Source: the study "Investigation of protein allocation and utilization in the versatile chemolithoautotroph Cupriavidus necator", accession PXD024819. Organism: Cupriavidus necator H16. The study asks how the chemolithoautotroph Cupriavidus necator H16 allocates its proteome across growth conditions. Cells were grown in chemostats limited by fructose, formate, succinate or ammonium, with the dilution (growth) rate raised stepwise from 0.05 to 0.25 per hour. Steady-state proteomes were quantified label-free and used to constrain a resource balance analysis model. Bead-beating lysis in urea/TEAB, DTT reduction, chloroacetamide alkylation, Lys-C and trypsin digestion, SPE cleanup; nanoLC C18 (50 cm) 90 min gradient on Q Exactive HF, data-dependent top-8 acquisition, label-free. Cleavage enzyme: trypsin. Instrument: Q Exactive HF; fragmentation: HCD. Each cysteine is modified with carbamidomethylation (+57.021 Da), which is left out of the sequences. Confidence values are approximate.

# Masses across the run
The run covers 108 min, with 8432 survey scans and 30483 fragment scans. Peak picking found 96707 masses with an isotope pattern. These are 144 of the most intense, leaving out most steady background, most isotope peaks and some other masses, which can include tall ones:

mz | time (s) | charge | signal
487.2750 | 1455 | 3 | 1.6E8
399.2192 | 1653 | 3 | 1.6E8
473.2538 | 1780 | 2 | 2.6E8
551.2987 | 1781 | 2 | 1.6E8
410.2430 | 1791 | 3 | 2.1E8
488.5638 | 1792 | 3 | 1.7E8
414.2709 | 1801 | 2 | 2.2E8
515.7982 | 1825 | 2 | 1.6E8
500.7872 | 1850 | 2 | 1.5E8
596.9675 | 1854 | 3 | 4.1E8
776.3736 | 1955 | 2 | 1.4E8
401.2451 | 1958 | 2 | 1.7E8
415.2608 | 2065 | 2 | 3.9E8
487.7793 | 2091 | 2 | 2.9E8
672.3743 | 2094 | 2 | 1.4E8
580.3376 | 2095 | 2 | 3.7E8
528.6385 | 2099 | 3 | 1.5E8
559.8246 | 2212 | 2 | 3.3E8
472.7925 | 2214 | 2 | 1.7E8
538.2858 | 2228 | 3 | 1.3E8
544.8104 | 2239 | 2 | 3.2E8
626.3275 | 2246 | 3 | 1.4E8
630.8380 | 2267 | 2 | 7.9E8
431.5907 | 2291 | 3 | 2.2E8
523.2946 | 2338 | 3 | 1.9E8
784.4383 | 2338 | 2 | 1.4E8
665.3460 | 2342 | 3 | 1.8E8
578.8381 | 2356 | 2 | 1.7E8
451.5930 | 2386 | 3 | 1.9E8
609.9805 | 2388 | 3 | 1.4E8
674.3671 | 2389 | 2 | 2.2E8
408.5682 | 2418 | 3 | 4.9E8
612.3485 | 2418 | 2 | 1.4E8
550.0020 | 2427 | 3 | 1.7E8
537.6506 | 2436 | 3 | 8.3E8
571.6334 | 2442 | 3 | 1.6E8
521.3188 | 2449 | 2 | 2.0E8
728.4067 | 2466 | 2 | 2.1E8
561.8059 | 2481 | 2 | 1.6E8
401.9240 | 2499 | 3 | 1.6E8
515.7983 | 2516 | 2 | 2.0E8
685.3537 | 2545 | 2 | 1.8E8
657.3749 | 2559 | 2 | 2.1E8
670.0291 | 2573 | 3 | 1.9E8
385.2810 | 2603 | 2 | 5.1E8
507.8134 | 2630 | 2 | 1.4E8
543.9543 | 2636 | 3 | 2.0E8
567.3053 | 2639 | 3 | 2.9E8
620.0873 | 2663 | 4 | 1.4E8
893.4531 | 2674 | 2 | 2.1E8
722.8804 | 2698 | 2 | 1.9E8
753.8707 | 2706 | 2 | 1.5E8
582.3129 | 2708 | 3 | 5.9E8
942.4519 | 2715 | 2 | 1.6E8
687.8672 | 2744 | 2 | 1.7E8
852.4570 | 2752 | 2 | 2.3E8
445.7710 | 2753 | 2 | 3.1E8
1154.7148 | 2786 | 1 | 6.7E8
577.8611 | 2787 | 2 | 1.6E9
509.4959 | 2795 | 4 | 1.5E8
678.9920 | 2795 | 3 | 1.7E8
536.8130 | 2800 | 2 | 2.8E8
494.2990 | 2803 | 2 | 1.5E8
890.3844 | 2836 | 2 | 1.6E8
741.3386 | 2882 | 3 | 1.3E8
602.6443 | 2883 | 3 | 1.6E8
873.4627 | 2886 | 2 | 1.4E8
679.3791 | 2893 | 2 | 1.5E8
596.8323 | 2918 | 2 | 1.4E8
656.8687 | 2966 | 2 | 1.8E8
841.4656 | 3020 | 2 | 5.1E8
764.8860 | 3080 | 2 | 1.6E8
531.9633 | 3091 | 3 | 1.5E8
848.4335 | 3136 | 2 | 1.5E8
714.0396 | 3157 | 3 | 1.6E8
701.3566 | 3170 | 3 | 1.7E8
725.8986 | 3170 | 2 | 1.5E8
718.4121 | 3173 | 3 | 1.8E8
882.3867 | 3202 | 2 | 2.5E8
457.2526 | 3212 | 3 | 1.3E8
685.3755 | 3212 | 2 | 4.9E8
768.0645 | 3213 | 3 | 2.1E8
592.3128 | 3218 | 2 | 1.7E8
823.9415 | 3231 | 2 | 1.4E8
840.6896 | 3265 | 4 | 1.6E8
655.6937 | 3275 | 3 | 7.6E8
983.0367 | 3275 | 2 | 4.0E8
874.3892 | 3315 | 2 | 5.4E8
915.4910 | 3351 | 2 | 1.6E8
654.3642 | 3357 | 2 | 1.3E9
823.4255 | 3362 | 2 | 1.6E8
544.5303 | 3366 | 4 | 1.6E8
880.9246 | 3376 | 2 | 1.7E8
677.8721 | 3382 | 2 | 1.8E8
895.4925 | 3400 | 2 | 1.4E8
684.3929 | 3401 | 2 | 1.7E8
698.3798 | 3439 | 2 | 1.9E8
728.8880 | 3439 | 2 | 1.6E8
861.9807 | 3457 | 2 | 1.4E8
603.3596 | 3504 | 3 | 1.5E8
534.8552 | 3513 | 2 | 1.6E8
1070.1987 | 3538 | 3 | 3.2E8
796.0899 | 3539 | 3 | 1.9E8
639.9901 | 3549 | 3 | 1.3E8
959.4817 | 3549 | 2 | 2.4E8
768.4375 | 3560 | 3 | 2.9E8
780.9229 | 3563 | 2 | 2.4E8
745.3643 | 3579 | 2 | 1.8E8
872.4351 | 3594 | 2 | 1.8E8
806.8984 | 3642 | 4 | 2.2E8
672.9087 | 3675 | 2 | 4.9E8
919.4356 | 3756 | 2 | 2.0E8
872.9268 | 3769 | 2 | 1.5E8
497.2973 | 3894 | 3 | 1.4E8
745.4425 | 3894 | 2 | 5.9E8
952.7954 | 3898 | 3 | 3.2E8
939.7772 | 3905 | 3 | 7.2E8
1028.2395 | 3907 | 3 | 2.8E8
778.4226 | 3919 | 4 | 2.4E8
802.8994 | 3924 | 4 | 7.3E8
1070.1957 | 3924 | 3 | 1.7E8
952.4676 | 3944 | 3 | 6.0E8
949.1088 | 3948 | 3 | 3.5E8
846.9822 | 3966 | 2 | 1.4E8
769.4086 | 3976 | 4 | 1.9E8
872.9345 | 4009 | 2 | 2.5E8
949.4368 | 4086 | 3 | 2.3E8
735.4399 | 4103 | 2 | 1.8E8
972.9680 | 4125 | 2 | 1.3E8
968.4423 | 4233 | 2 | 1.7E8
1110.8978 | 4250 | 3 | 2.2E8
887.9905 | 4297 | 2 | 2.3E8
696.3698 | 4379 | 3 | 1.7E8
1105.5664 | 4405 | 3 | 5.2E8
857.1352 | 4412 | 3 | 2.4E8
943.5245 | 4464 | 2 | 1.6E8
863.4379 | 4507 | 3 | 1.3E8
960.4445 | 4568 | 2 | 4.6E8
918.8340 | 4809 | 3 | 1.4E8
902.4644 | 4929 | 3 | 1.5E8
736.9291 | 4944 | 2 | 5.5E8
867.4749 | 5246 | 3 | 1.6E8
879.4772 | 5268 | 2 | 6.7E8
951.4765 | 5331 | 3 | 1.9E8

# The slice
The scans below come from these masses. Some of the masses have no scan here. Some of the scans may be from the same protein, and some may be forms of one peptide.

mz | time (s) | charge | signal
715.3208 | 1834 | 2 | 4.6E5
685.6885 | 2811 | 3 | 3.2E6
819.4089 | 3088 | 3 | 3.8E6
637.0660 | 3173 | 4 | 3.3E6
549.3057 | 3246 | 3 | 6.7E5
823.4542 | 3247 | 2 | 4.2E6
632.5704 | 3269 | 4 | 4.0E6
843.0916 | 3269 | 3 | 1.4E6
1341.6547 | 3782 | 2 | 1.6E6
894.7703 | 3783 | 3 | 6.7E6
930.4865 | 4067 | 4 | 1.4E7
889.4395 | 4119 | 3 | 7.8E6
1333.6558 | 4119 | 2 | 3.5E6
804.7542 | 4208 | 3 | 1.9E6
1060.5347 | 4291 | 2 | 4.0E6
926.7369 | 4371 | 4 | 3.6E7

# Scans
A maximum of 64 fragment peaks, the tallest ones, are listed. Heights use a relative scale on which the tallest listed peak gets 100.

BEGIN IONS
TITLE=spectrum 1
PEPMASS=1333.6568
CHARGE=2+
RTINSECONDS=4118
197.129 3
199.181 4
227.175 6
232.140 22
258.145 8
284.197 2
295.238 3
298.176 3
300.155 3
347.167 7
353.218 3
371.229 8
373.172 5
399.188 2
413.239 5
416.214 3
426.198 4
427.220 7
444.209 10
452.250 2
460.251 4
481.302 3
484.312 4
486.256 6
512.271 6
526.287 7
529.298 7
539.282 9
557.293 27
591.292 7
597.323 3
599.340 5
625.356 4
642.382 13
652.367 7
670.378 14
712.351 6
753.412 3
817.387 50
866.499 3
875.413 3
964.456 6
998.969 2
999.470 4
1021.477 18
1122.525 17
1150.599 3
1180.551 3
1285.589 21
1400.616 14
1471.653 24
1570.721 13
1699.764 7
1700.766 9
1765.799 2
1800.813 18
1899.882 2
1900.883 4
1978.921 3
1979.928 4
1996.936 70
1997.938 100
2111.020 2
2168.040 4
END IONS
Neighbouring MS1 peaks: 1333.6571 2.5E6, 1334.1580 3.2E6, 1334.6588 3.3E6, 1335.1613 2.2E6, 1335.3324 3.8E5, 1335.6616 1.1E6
Matched peaks:
y18 M+1 1997.94
y18 1996.94
y7 817.39
b6 557.29
y13 1471.65
y2 232.14
y11 1285.59
y9 1021.48
y16 1800.81
y10 1122.53
y12 1400.62
b7 670.38
y14 1570.72
a7 642.38
y15 M+1 1700.77
b6-H2O 539.28
int SGL 258.15
y15 1699.76
a6 529.30
y3 347.17
y5 591.29
int PVTEV 526.29
b7-H2O 652.37
int PVTE 427.22
b2 227.18
y8 964.46
b4 413.24
int DSGL 373.17
y18-H2O M+1 1979.93
y4 460.25
a2 199.18
y18++ M+1 999.47
y17 M+1 1900.88
int LAD 300.16
int PVTEVA 597.32
b9 866.50
y18-H2O 1978.92
int PVT 298.18
int PV 197.13
y17 1899.88
y18++ 998.97
Shortlist: {"LLADSGLPVTEVADYTGFPEMLDGR": "firm, 99%"}
Protein: Bifunctional purine biosynthesis protein PurH (purH, Q0KEC0)

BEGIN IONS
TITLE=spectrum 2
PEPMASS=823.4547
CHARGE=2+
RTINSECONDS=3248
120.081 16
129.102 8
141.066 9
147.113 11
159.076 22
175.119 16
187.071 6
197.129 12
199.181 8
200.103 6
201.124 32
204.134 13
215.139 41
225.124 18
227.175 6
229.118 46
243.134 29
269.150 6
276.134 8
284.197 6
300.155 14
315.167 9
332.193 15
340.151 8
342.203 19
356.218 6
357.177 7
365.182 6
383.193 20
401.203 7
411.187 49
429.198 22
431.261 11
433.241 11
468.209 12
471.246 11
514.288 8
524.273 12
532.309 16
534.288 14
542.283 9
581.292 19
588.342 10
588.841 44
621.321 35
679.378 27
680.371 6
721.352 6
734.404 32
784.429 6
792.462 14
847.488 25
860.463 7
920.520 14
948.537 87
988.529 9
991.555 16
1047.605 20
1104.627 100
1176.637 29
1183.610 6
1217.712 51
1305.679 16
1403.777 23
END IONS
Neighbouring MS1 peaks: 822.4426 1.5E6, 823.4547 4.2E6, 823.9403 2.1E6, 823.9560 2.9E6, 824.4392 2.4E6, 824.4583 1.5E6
Matched peaks:
y12 1104.63
y10 948.54
y13 1217.71
b4-H2O 411.19
int LN(deam) 229.12
a2 215.14
y7 621.32
y2-NH3 201.12
y8 734.40
b2 243.13
y9 847.49
y15 1403.78
int TG 159.08
b4 429.20
y11 1047.61
b6-H2O 581.29
b2-H2O 225.12
y6 534.29
int LN(deam)A 300.16
b5-H2O 524.27
y5 433.24
y1 147.11
int TG-H2O 141.07
b5 542.28
y1-H2O 129.10
b3-H2O 340.15
a5 514.29
int LL-CO 199.18
a4 401.20
int N(deam)ALG 357.18
int LL 227.18
int N(deam)A 187.07
Shortlist: {"ELN(deam)ALGVTLLSTGGTAK": "good, 90%"}
Protein: Bifunctional purine biosynthesis protein PurH (purH, Q0KEC0)

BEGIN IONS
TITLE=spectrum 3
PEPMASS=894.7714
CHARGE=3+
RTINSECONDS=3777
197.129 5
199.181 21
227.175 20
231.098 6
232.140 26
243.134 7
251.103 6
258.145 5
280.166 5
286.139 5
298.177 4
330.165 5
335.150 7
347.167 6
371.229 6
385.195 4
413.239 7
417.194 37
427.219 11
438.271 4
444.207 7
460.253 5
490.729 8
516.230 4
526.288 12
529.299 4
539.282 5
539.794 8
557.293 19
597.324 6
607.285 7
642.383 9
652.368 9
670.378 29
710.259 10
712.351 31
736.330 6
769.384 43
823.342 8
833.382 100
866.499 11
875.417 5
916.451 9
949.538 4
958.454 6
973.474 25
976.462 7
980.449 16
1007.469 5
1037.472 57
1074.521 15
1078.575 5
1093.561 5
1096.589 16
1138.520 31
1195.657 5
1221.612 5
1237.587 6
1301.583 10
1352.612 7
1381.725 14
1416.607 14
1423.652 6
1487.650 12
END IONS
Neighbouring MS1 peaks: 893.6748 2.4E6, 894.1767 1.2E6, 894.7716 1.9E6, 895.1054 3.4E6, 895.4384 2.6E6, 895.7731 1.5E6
Against scan 1, the neutral mass is about 15.99 Da heavier. Shared peaks include that scan's b2, b4, b6, b7, b9, y2, y3 and y4. Moved by the same mass: scan 1's y5 to 607.29, y7 to 833.38, y8 to 980.45, y9 to 1037.47, y10 to 1138.52.
Matched peaks:
y7 833.38
y9 1037.47
y7-CH4SO 769.38
y7++ 417.19
y10 1138.52
b7 670.38
y2 232.14
y9-CH4SO 973.47
a2 199.18
b2 227.18
b6 557.29
b11 1096.59
y8 980.45
y10-CH4SO 1074.52
y12 1416.61
b14 1381.73
int PVTEV 526.29
y13 1487.65
int PVTE 427.22
b9 866.50
y11 1301.58
a7 642.38
y8-CH4SO 916.45
b7-H2O 652.37
y8++ 490.73
y12-CH4SO 1352.61
b4 413.24
y5 607.29
y6 736.33
int PVTEVA 597.32
y3 347.17
y13-CH4SO 1423.65
y11-CH4SO 1237.59
int TE 231.10
int SGL 258.15
int PVT-H2O 280.17
int PV 197.13
b6-H2O 539.28
int VAD 286.14
b11-H2O 1078.58
y4 460.25
int VTE 330.17
b12 1195.66
int PVT 298.18
b10-H2O 949.54
a6 529.30
y7-CH4SO++ 385.20
Shortlist: {"LLADSGLPVTEVADYTGFPEM(ox)LDGR": "firm, 99%"}
Protein: Bifunctional purine biosynthesis protein PurH (purH, Q0KEC0)

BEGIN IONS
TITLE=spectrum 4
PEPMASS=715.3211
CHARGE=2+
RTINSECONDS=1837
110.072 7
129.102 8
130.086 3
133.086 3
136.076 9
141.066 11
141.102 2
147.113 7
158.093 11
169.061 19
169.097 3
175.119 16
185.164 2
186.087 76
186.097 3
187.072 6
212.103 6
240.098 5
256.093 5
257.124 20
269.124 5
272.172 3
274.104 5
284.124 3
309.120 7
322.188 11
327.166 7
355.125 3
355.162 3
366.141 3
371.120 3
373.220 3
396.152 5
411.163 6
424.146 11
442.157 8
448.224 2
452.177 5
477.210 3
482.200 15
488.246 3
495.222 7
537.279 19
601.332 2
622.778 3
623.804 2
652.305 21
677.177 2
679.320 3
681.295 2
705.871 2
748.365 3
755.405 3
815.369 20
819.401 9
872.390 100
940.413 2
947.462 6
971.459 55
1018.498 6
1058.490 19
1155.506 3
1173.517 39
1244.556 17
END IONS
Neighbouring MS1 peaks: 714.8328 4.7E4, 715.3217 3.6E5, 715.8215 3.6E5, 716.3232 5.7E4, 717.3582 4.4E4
Matched peaks:
y7 872.39
b2 186.09
y8 971.46
y10 1173.52
y5 652.31
b3 257.12
y6 815.37
b2-NH3 169.06
y9 1058.49
y4 537.28
y11 1244.56
y1 175.12
y2 322.19
a2 158.09
immonium Y 136.08
b5-NH3 442.16
int AN(deam) 187.07
int AN(deam)S 274.10
int AN(deam)S-H2O 256.09
b3-NH3 240.10
y11++ 622.78
y10-H2O 1155.51
b4-NH3 355.13
Shortlist: {"ANAN(deam)SVGYDTNFR": "firm, 99%"}
Protein: Bifunctional purine biosynthesis protein PurH (purH, Q0KEC0)

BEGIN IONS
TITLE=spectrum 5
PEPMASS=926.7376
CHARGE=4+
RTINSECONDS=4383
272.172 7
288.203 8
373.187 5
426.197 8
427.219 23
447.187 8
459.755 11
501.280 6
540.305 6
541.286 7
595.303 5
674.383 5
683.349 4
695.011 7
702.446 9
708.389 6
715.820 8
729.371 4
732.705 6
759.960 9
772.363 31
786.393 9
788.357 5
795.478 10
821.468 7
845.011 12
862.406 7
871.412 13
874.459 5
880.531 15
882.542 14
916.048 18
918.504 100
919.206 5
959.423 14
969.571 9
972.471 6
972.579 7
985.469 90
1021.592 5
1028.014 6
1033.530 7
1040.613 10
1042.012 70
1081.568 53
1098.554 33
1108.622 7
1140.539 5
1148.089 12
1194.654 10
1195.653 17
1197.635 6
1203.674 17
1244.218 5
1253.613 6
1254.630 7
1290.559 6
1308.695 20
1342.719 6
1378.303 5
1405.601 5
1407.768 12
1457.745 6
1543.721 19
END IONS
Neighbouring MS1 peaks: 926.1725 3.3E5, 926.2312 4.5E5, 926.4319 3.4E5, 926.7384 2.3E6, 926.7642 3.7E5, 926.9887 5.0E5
Matched peaks:
y8 918.50
b18++ 985.47
b19++ 1042.01
y9 1081.57
b20++ 1098.55
b14++ 772.36
int DIPT 427.22
y11 1308.70
b14 1543.72
y10 M+1 1195.65
b16++ 871.41
y12 1407.77
b21++ 1148.09
y8++ 459.76
y10 1194.65
b13++ 715.82
b19+++ 695.01
b16-H2O++ 862.41
y9++ 541.29
int PTIDL 540.31
b20+++ 732.71
y6 674.38
int PFQ 373.19
b24+++ 874.46
Shortlist: {"DLPEHMAALAEHDIPTIDLLVVNLYPFQQTVAK with an M+2 precursor": "good, 90%"}
Protein: Bifunctional purine biosynthesis protein PurH (purH, Q0KEC0)

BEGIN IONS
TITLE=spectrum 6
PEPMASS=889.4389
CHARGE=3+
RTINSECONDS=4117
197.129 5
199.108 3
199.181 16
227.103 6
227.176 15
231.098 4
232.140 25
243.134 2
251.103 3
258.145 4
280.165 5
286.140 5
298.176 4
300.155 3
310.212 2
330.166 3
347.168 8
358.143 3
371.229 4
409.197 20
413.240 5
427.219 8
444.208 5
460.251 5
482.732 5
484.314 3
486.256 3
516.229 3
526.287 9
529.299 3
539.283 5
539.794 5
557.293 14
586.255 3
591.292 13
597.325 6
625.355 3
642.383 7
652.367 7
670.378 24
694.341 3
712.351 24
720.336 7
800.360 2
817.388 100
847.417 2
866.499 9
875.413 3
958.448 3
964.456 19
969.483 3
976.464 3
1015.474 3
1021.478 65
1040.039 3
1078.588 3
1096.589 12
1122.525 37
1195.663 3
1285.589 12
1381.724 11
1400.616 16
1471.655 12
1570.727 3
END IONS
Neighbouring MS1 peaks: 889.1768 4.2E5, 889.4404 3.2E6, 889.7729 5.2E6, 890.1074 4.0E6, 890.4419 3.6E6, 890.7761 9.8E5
The same neutral mass as scan 1, at another charge and at about the same time. Recurring here: scan 1's y7, y8, y9, y10, y11, y12, y13 and y14.
Matched peaks:
y7 817.39
y9 1021.48
y10 1122.53
y2 232.14
b7 670.38
y7++ 409.20
y8 964.46
y12 1400.62
a2 199.18
b2 227.18
b6 557.29
y5 591.29
y13 1471.66
y11 1285.59
b11 1096.59
b14 1381.72
b9 866.50
int PVTEV 526.29
int PVTE 427.22
y3 347.17
a7 642.38
b7-H2O 652.37
y6 720.34
int PE 227.10
int PVTEVA 597.33
int PVT-H2O 280.17
int VAD 286.14
y8++ 482.73
int PV 197.13
b4 413.24
b6-H2O 539.28
y4 460.25
int TE 231.10
int PVT 298.18
int SGL 258.15
b11-H2O 1078.59
b12 1195.66
int PE-CO 199.11
a6 529.30
int VTE 330.17
int PEM 358.14
int LAD 300.16
int PEMLD 586.26
y14 1570.73
int LPV 310.21
y7-NH3 800.36
Shortlist: {"LLADSGLPVTEVADYTGFPEMLDGR": "firm, 99%"}
Protein: Bifunctional purine biosynthesis protein PurH (purH, Q0KEC0)

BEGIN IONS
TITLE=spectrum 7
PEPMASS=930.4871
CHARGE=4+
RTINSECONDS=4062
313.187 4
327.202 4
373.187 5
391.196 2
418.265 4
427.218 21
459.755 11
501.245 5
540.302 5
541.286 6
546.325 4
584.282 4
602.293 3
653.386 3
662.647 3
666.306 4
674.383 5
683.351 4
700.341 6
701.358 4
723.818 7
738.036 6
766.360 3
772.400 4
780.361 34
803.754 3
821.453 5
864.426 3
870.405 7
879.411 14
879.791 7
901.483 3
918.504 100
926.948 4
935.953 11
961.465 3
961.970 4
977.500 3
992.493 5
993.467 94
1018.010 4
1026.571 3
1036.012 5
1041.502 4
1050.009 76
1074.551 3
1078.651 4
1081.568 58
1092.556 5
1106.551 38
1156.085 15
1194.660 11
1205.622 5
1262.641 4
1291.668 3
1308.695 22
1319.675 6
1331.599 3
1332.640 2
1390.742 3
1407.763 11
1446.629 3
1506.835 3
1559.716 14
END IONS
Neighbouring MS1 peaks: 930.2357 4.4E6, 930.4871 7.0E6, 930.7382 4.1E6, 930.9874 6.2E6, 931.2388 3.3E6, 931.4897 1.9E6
Matched peaks:
y8 918.50
b18++ 993.47
b19++ 1050.01
y9 1081.57
b20++ 1106.55
b14++ 780.36
y11 1308.70
int DIPT 427.22
b21++ 1156.09
b16++ 879.41
b14 1559.72
y8++ 459.76
b17++ 935.95
y12 1407.76
y10 1194.66
b24+++ 879.79
b13++ 723.82
b16-H2O++ 870.41
b20+++ 738.04
y9++ 541.29
b19+++ 700.34
int PFQ 373.19
int PTIDL 540.30
int PFQQ 501.25
y7 821.45
b22++ 1205.62
y6 674.38
int VNL 327.20
int VVN 313.19
b12++ 666.31
b23++ 1262.64
y5 546.33
int PFQQTV 701.36
b17-H2O++ 926.95
y4 418.27
int PTIDLL 653.39
y12-NH3 1390.74
int PFQQT 602.29
y11-NH3 1291.67
b18+++ 662.65
b13 1446.63
y13 1506.84
b12 1331.60
y8-NH3 901.48
int NLY 391.20
Shortlist: {"DLPEHM(ox)AALAEHDIPTIDLLVVNLYPFQQTVAK with an M+1 precursor": "firm, 98%"}
Protein: Bifunctional purine biosynthesis protein PurH (purH, Q0KEC0)

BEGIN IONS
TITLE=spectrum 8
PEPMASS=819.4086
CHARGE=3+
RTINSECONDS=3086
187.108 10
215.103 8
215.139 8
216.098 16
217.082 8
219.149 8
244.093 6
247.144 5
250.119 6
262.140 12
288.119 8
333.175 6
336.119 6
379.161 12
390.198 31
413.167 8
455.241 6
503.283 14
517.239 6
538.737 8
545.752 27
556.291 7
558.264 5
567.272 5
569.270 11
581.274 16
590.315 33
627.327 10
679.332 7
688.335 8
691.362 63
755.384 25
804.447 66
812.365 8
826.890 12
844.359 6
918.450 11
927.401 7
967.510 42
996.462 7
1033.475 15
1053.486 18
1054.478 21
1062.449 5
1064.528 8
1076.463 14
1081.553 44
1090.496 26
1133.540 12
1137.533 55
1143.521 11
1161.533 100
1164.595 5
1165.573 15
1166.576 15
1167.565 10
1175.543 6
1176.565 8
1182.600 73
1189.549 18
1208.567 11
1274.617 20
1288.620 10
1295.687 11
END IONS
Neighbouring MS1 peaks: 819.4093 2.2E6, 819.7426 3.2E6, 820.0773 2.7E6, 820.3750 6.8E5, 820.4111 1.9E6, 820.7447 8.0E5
Matched peaks:
b11 1161.53
y11 1182.60
y8 804.45
y7 691.36
y10 1081.55
y9 967.51
y6 590.32
y4 390.20
b10++ 545.75
b10 1090.50
b7 755.38
b12 1274.62
int TN 216.10
b11++ 581.27
y11-NH3 M+1 1166.58
b9 1033.48
y11-NH3 1165.57
y5 503.28
b15++ 826.89
int TNY 379.16
a11 1133.54
y2 262.14
y12 1295.69
b8 918.45
b11-H2O 1143.52
b6 627.33
y10-NH3 1064.53
b13++ 688.34
int IT 215.14
a2 219.15
b5 556.29
b13-H2O++ 679.33
int DGA 244.09
y3 333.18
b9++ 517.24
b4 455.24
int YDG 336.12
b2 247.14
y11-H2O 1164.60
Shortlist: {"VFAHTAQYDGAITNYLTSLGADK": "firm, 99%"}
Protein: Bifunctional purine biosynthesis protein PurH (purH, Q0KEC0)

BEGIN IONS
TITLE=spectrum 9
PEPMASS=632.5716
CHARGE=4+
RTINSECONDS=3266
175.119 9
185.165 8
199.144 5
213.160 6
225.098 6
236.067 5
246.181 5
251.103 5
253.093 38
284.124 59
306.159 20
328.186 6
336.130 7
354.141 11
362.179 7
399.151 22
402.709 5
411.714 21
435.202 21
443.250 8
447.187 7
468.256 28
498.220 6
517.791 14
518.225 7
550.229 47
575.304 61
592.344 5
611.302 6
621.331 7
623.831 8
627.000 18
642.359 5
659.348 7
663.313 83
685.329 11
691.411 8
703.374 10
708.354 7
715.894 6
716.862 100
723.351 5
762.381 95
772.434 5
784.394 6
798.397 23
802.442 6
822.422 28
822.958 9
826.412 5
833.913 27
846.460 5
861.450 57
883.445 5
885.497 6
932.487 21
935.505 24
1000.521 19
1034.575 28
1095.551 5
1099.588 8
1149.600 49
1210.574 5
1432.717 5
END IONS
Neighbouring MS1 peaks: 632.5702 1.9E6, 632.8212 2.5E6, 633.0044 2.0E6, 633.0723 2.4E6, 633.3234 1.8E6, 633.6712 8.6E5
Matched peaks:
b13++ 716.86
y6 762.38
y5 663.31
b10++ 575.30
int DPA 284.12
y7 861.45
b10 1149.60
y4 550.23
b9 1034.58
b8++ 468.26
b7 822.42
b15++ 833.91
b8 935.51
b14++ 798.40
int DPAD 399.15
y8 932.49
y3 435.20
b7++ 411.71
y2 306.16
b9++ 517.79
y1 175.12
b11++ 623.83
int VI-CO 185.17
int PADYA 518.23
b12++ 659.35
b13-NH3++ 708.35
b6++ 362.18
int PADY 447.19
int VI 213.16
int IVD 328.19
b7-H2O++ 402.71
y10 1210.57
y9 1095.55
b16++ 883.45
int VV 199.14
b13 1432.72
b6 723.35
Shortlist: {"NHRDVTVIVDPADYAVVLDEMR": "firm, 99%"}
Protein: Bifunctional purine biosynthesis protein PurH (purH, Q0KEC0)
Probable co-eluting peptide: DHTLFALVDGHVQFAVK, 3+, precursor 633.00. Ions: y2 246.18, b2 253.09, b3 354.14, y5 592.34, b6 685.33, y6 691.41, y8 885.50, y9 1000.52, y10 1099.59

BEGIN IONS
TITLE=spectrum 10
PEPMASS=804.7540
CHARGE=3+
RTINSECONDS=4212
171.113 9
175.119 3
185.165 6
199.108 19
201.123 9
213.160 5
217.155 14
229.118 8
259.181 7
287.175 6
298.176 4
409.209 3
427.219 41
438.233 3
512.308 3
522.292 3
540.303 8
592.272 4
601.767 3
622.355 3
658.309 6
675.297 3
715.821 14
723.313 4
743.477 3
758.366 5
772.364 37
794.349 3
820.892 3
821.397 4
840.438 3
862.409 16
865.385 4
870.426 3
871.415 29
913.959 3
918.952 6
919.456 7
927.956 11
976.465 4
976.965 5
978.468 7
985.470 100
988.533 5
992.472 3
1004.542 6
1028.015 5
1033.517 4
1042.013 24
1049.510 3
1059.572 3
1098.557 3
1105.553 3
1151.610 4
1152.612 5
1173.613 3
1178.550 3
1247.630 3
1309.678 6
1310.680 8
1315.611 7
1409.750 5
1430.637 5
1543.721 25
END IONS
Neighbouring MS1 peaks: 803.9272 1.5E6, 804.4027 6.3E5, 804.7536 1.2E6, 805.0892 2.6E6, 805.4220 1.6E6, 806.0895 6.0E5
Matched peaks:
b18++ 985.47
int DIPT 427.22
b14++ 772.36
b16++ 871.42
b14 1543.72
b19++ 1042.01
int PT 199.11
b16-H2O++ 862.41
b13++ 715.82
y2 217.16
b17++ 927.96
a2 201.12
int PT-CO 171.11
b2 229.12
int PTIDL 540.30
b17-H2O++ M+1 919.46
b9 978.47
b12 1315.61
b12++ 658.31
int LV-CO 185.17
b17-H2O++ 918.95
b18-H2O++ M+1 976.97
int LV 213.16
b13 1430.64
b18-H2O++ 976.47
b8 865.39
b6 723.31
a3 298.18
b15++ M+1 821.40
b5 592.27
b11 1178.55
b10 1049.51
b7 794.35
b20++ 1098.56
b15++ 820.89
Shortlist: {"DLPEHMAALAEHDIPTIDLLVV": "firm, 99%"}
Protein: Bifunctional purine biosynthesis protein PurH (purH, Q0KEC0)

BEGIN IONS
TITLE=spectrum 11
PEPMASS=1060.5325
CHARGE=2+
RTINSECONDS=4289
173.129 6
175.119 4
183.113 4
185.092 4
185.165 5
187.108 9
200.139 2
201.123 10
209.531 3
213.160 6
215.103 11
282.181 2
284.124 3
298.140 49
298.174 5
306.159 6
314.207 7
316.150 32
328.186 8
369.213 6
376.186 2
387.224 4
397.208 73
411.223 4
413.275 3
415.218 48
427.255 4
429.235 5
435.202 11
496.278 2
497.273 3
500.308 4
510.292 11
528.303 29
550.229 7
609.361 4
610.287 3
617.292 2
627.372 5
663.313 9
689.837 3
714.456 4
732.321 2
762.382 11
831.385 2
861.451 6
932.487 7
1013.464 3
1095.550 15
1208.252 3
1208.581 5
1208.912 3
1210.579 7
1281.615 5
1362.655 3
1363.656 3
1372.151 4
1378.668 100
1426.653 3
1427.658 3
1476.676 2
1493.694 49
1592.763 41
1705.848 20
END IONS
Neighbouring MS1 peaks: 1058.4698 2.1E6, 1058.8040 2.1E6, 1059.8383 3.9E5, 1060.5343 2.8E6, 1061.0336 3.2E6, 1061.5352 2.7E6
Compared with scan 9, this peptide measures about 407.21 Da lighter. Recurring here: that scan's y3, y4, y5, y6, y7, y8, y9 and y10. Moved by the same mass: that scan's b6 to 316.15 (b3 here), b7 to 415.22 (b4 here), b8 to 528.30 (b5 here), b9 to 627.37 (b6 here).
Matched peaks:
y12 1378.67
b4-H2O 397.21
b3-H2O 298.14
y13 1493.69
b4 415.22
y14 1592.76
b3 316.15
b5 528.30
y15 1705.85
y9 1095.55
b2 215.10
y6 762.38
y3 435.20
b5-H2O 510.29
int VT 201.12
y5 663.31
a2 187.11
int IVD 328.19
int TVI 314.21
y10 1210.58
y8 932.49
y4 550.23
y7 861.45
int VI 213.16
y2 306.16
int VT-CO 173.13
y11 1281.62
b6 627.37
int VI-CO 185.17
b6-H2O 609.36
a4 387.22
int VT-H2O 183.11
y1 175.12
int VIVD 427.26
a5 500.31
y12++ 689.84
int DPA 284.12
int VTVI 413.28
y13-NH3 1476.68
int PADYAV 617.29
Shortlist: {"DVTVIVDPADYAVVLDEMR": "firm, 99%"}
Protein: Bifunctional purine biosynthesis protein PurH (purH, Q0KEC0)

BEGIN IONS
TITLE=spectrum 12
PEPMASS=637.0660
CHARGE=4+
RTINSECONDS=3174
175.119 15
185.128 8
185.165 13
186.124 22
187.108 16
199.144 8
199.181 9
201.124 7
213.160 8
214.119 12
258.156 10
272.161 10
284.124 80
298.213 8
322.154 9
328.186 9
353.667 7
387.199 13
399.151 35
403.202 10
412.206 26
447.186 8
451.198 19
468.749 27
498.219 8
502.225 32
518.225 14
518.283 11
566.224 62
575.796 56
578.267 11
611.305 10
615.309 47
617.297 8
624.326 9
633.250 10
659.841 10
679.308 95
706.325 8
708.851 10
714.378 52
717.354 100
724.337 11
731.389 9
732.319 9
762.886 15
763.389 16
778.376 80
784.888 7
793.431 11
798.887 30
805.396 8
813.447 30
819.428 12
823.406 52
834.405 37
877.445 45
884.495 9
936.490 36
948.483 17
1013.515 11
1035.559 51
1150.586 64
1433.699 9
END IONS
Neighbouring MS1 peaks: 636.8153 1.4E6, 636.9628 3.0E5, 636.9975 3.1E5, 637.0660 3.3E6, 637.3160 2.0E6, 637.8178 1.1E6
Matched peaks:
b13++ 717.35
y5 679.31
y6 778.38
int DPA 284.12
b10 1150.59
y4 566.22
b10++ 575.80
b7 823.41
y6-CH4SO 714.38
b9 1035.56
y5-CH4SO 615.31
y7 877.45
b15++ 834.41
b8 936.49
int DPAD 399.15
y4-CH4SO 502.23
y7-CH4SO 813.45
b14++ 798.89
b8++ 468.75
b7++ 412.21
y3 451.20
y8 948.48
y1 175.12
int PADYA 518.23
int VI-CO 185.17
y3-CH4SO 387.20
b9++ 518.28
b6 724.34
b7-H2O++ 403.20
b12++ 659.84
y2-CH4SO 258.16
y2 322.15
b13 1433.70
int IVD 328.19
b11++ 624.33
int PADY 447.19
b6-H2O 706.33
b7-H2O 805.40
int VI 213.16
int VV 199.14
int PADYAV 617.30
int VT 201.12
b6-H2O++ 353.67
Shortlist: {"N(deam)HRDVTVIVDPADYAVVLDEM(ox)R with an M+1 precursor": "good, 90%"}
Protein: Bifunctional purine biosynthesis protein PurH (purH, Q0KEC0)

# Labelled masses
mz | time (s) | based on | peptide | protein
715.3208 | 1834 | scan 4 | ANAN(deam)SVGYDTNFR | purH
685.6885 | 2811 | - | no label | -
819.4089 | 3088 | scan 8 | VFAHTAQYDGAITNYLTSLGADK | purH
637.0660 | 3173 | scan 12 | N(deam)HRDVTVIVDPADYAVVLDEM(ox)R with an M+1 precursor | purH
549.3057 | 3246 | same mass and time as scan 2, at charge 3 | ELN(deam)ALGVTLLSTGGTAK | purH
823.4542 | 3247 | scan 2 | ELN(deam)ALGVTLLSTGGTAK | purH
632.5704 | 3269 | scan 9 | NHRDVTVIVDPADYAVVLDEMR | purH
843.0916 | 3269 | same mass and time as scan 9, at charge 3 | NHRDVTVIVDPADYAVVLDEMR | purH
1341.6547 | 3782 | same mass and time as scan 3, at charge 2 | LLADSGLPVTEVADYTGFPEM(ox)LDGR | purH
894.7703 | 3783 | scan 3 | LLADSGLPVTEVADYTGFPEM(ox)LDGR | purH
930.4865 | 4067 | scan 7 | DLPEHM(ox)AALAEHDIPTIDLLVVNLYPFQQTVAK with an M+1 precursor | purH
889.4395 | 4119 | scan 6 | LLADSGLPVTEVADYTGFPEMLDGR | purH
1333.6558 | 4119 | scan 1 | LLADSGLPVTEVADYTGFPEMLDGR | purH
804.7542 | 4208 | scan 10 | DLPEHMAALAEHDIPTIDLLVV | purH
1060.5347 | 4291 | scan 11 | DVTVIVDPADYAVVLDEMR | purH
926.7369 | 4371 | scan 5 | DLPEHMAALAEHDIPTIDLLVVNLYPFQQTVAK with an M+2 precursor | purH

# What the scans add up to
- Scans 1, 2, 3, 4, 5, 6, 7, 8, 9, 10, 11 and 12: 8 peptides of Bifunctional purine biosynthesis protein PurH (purH, Q0KEC0). These scans cover residues 21-62, 79-111, 137-171 and 176-198 of its 524 residues.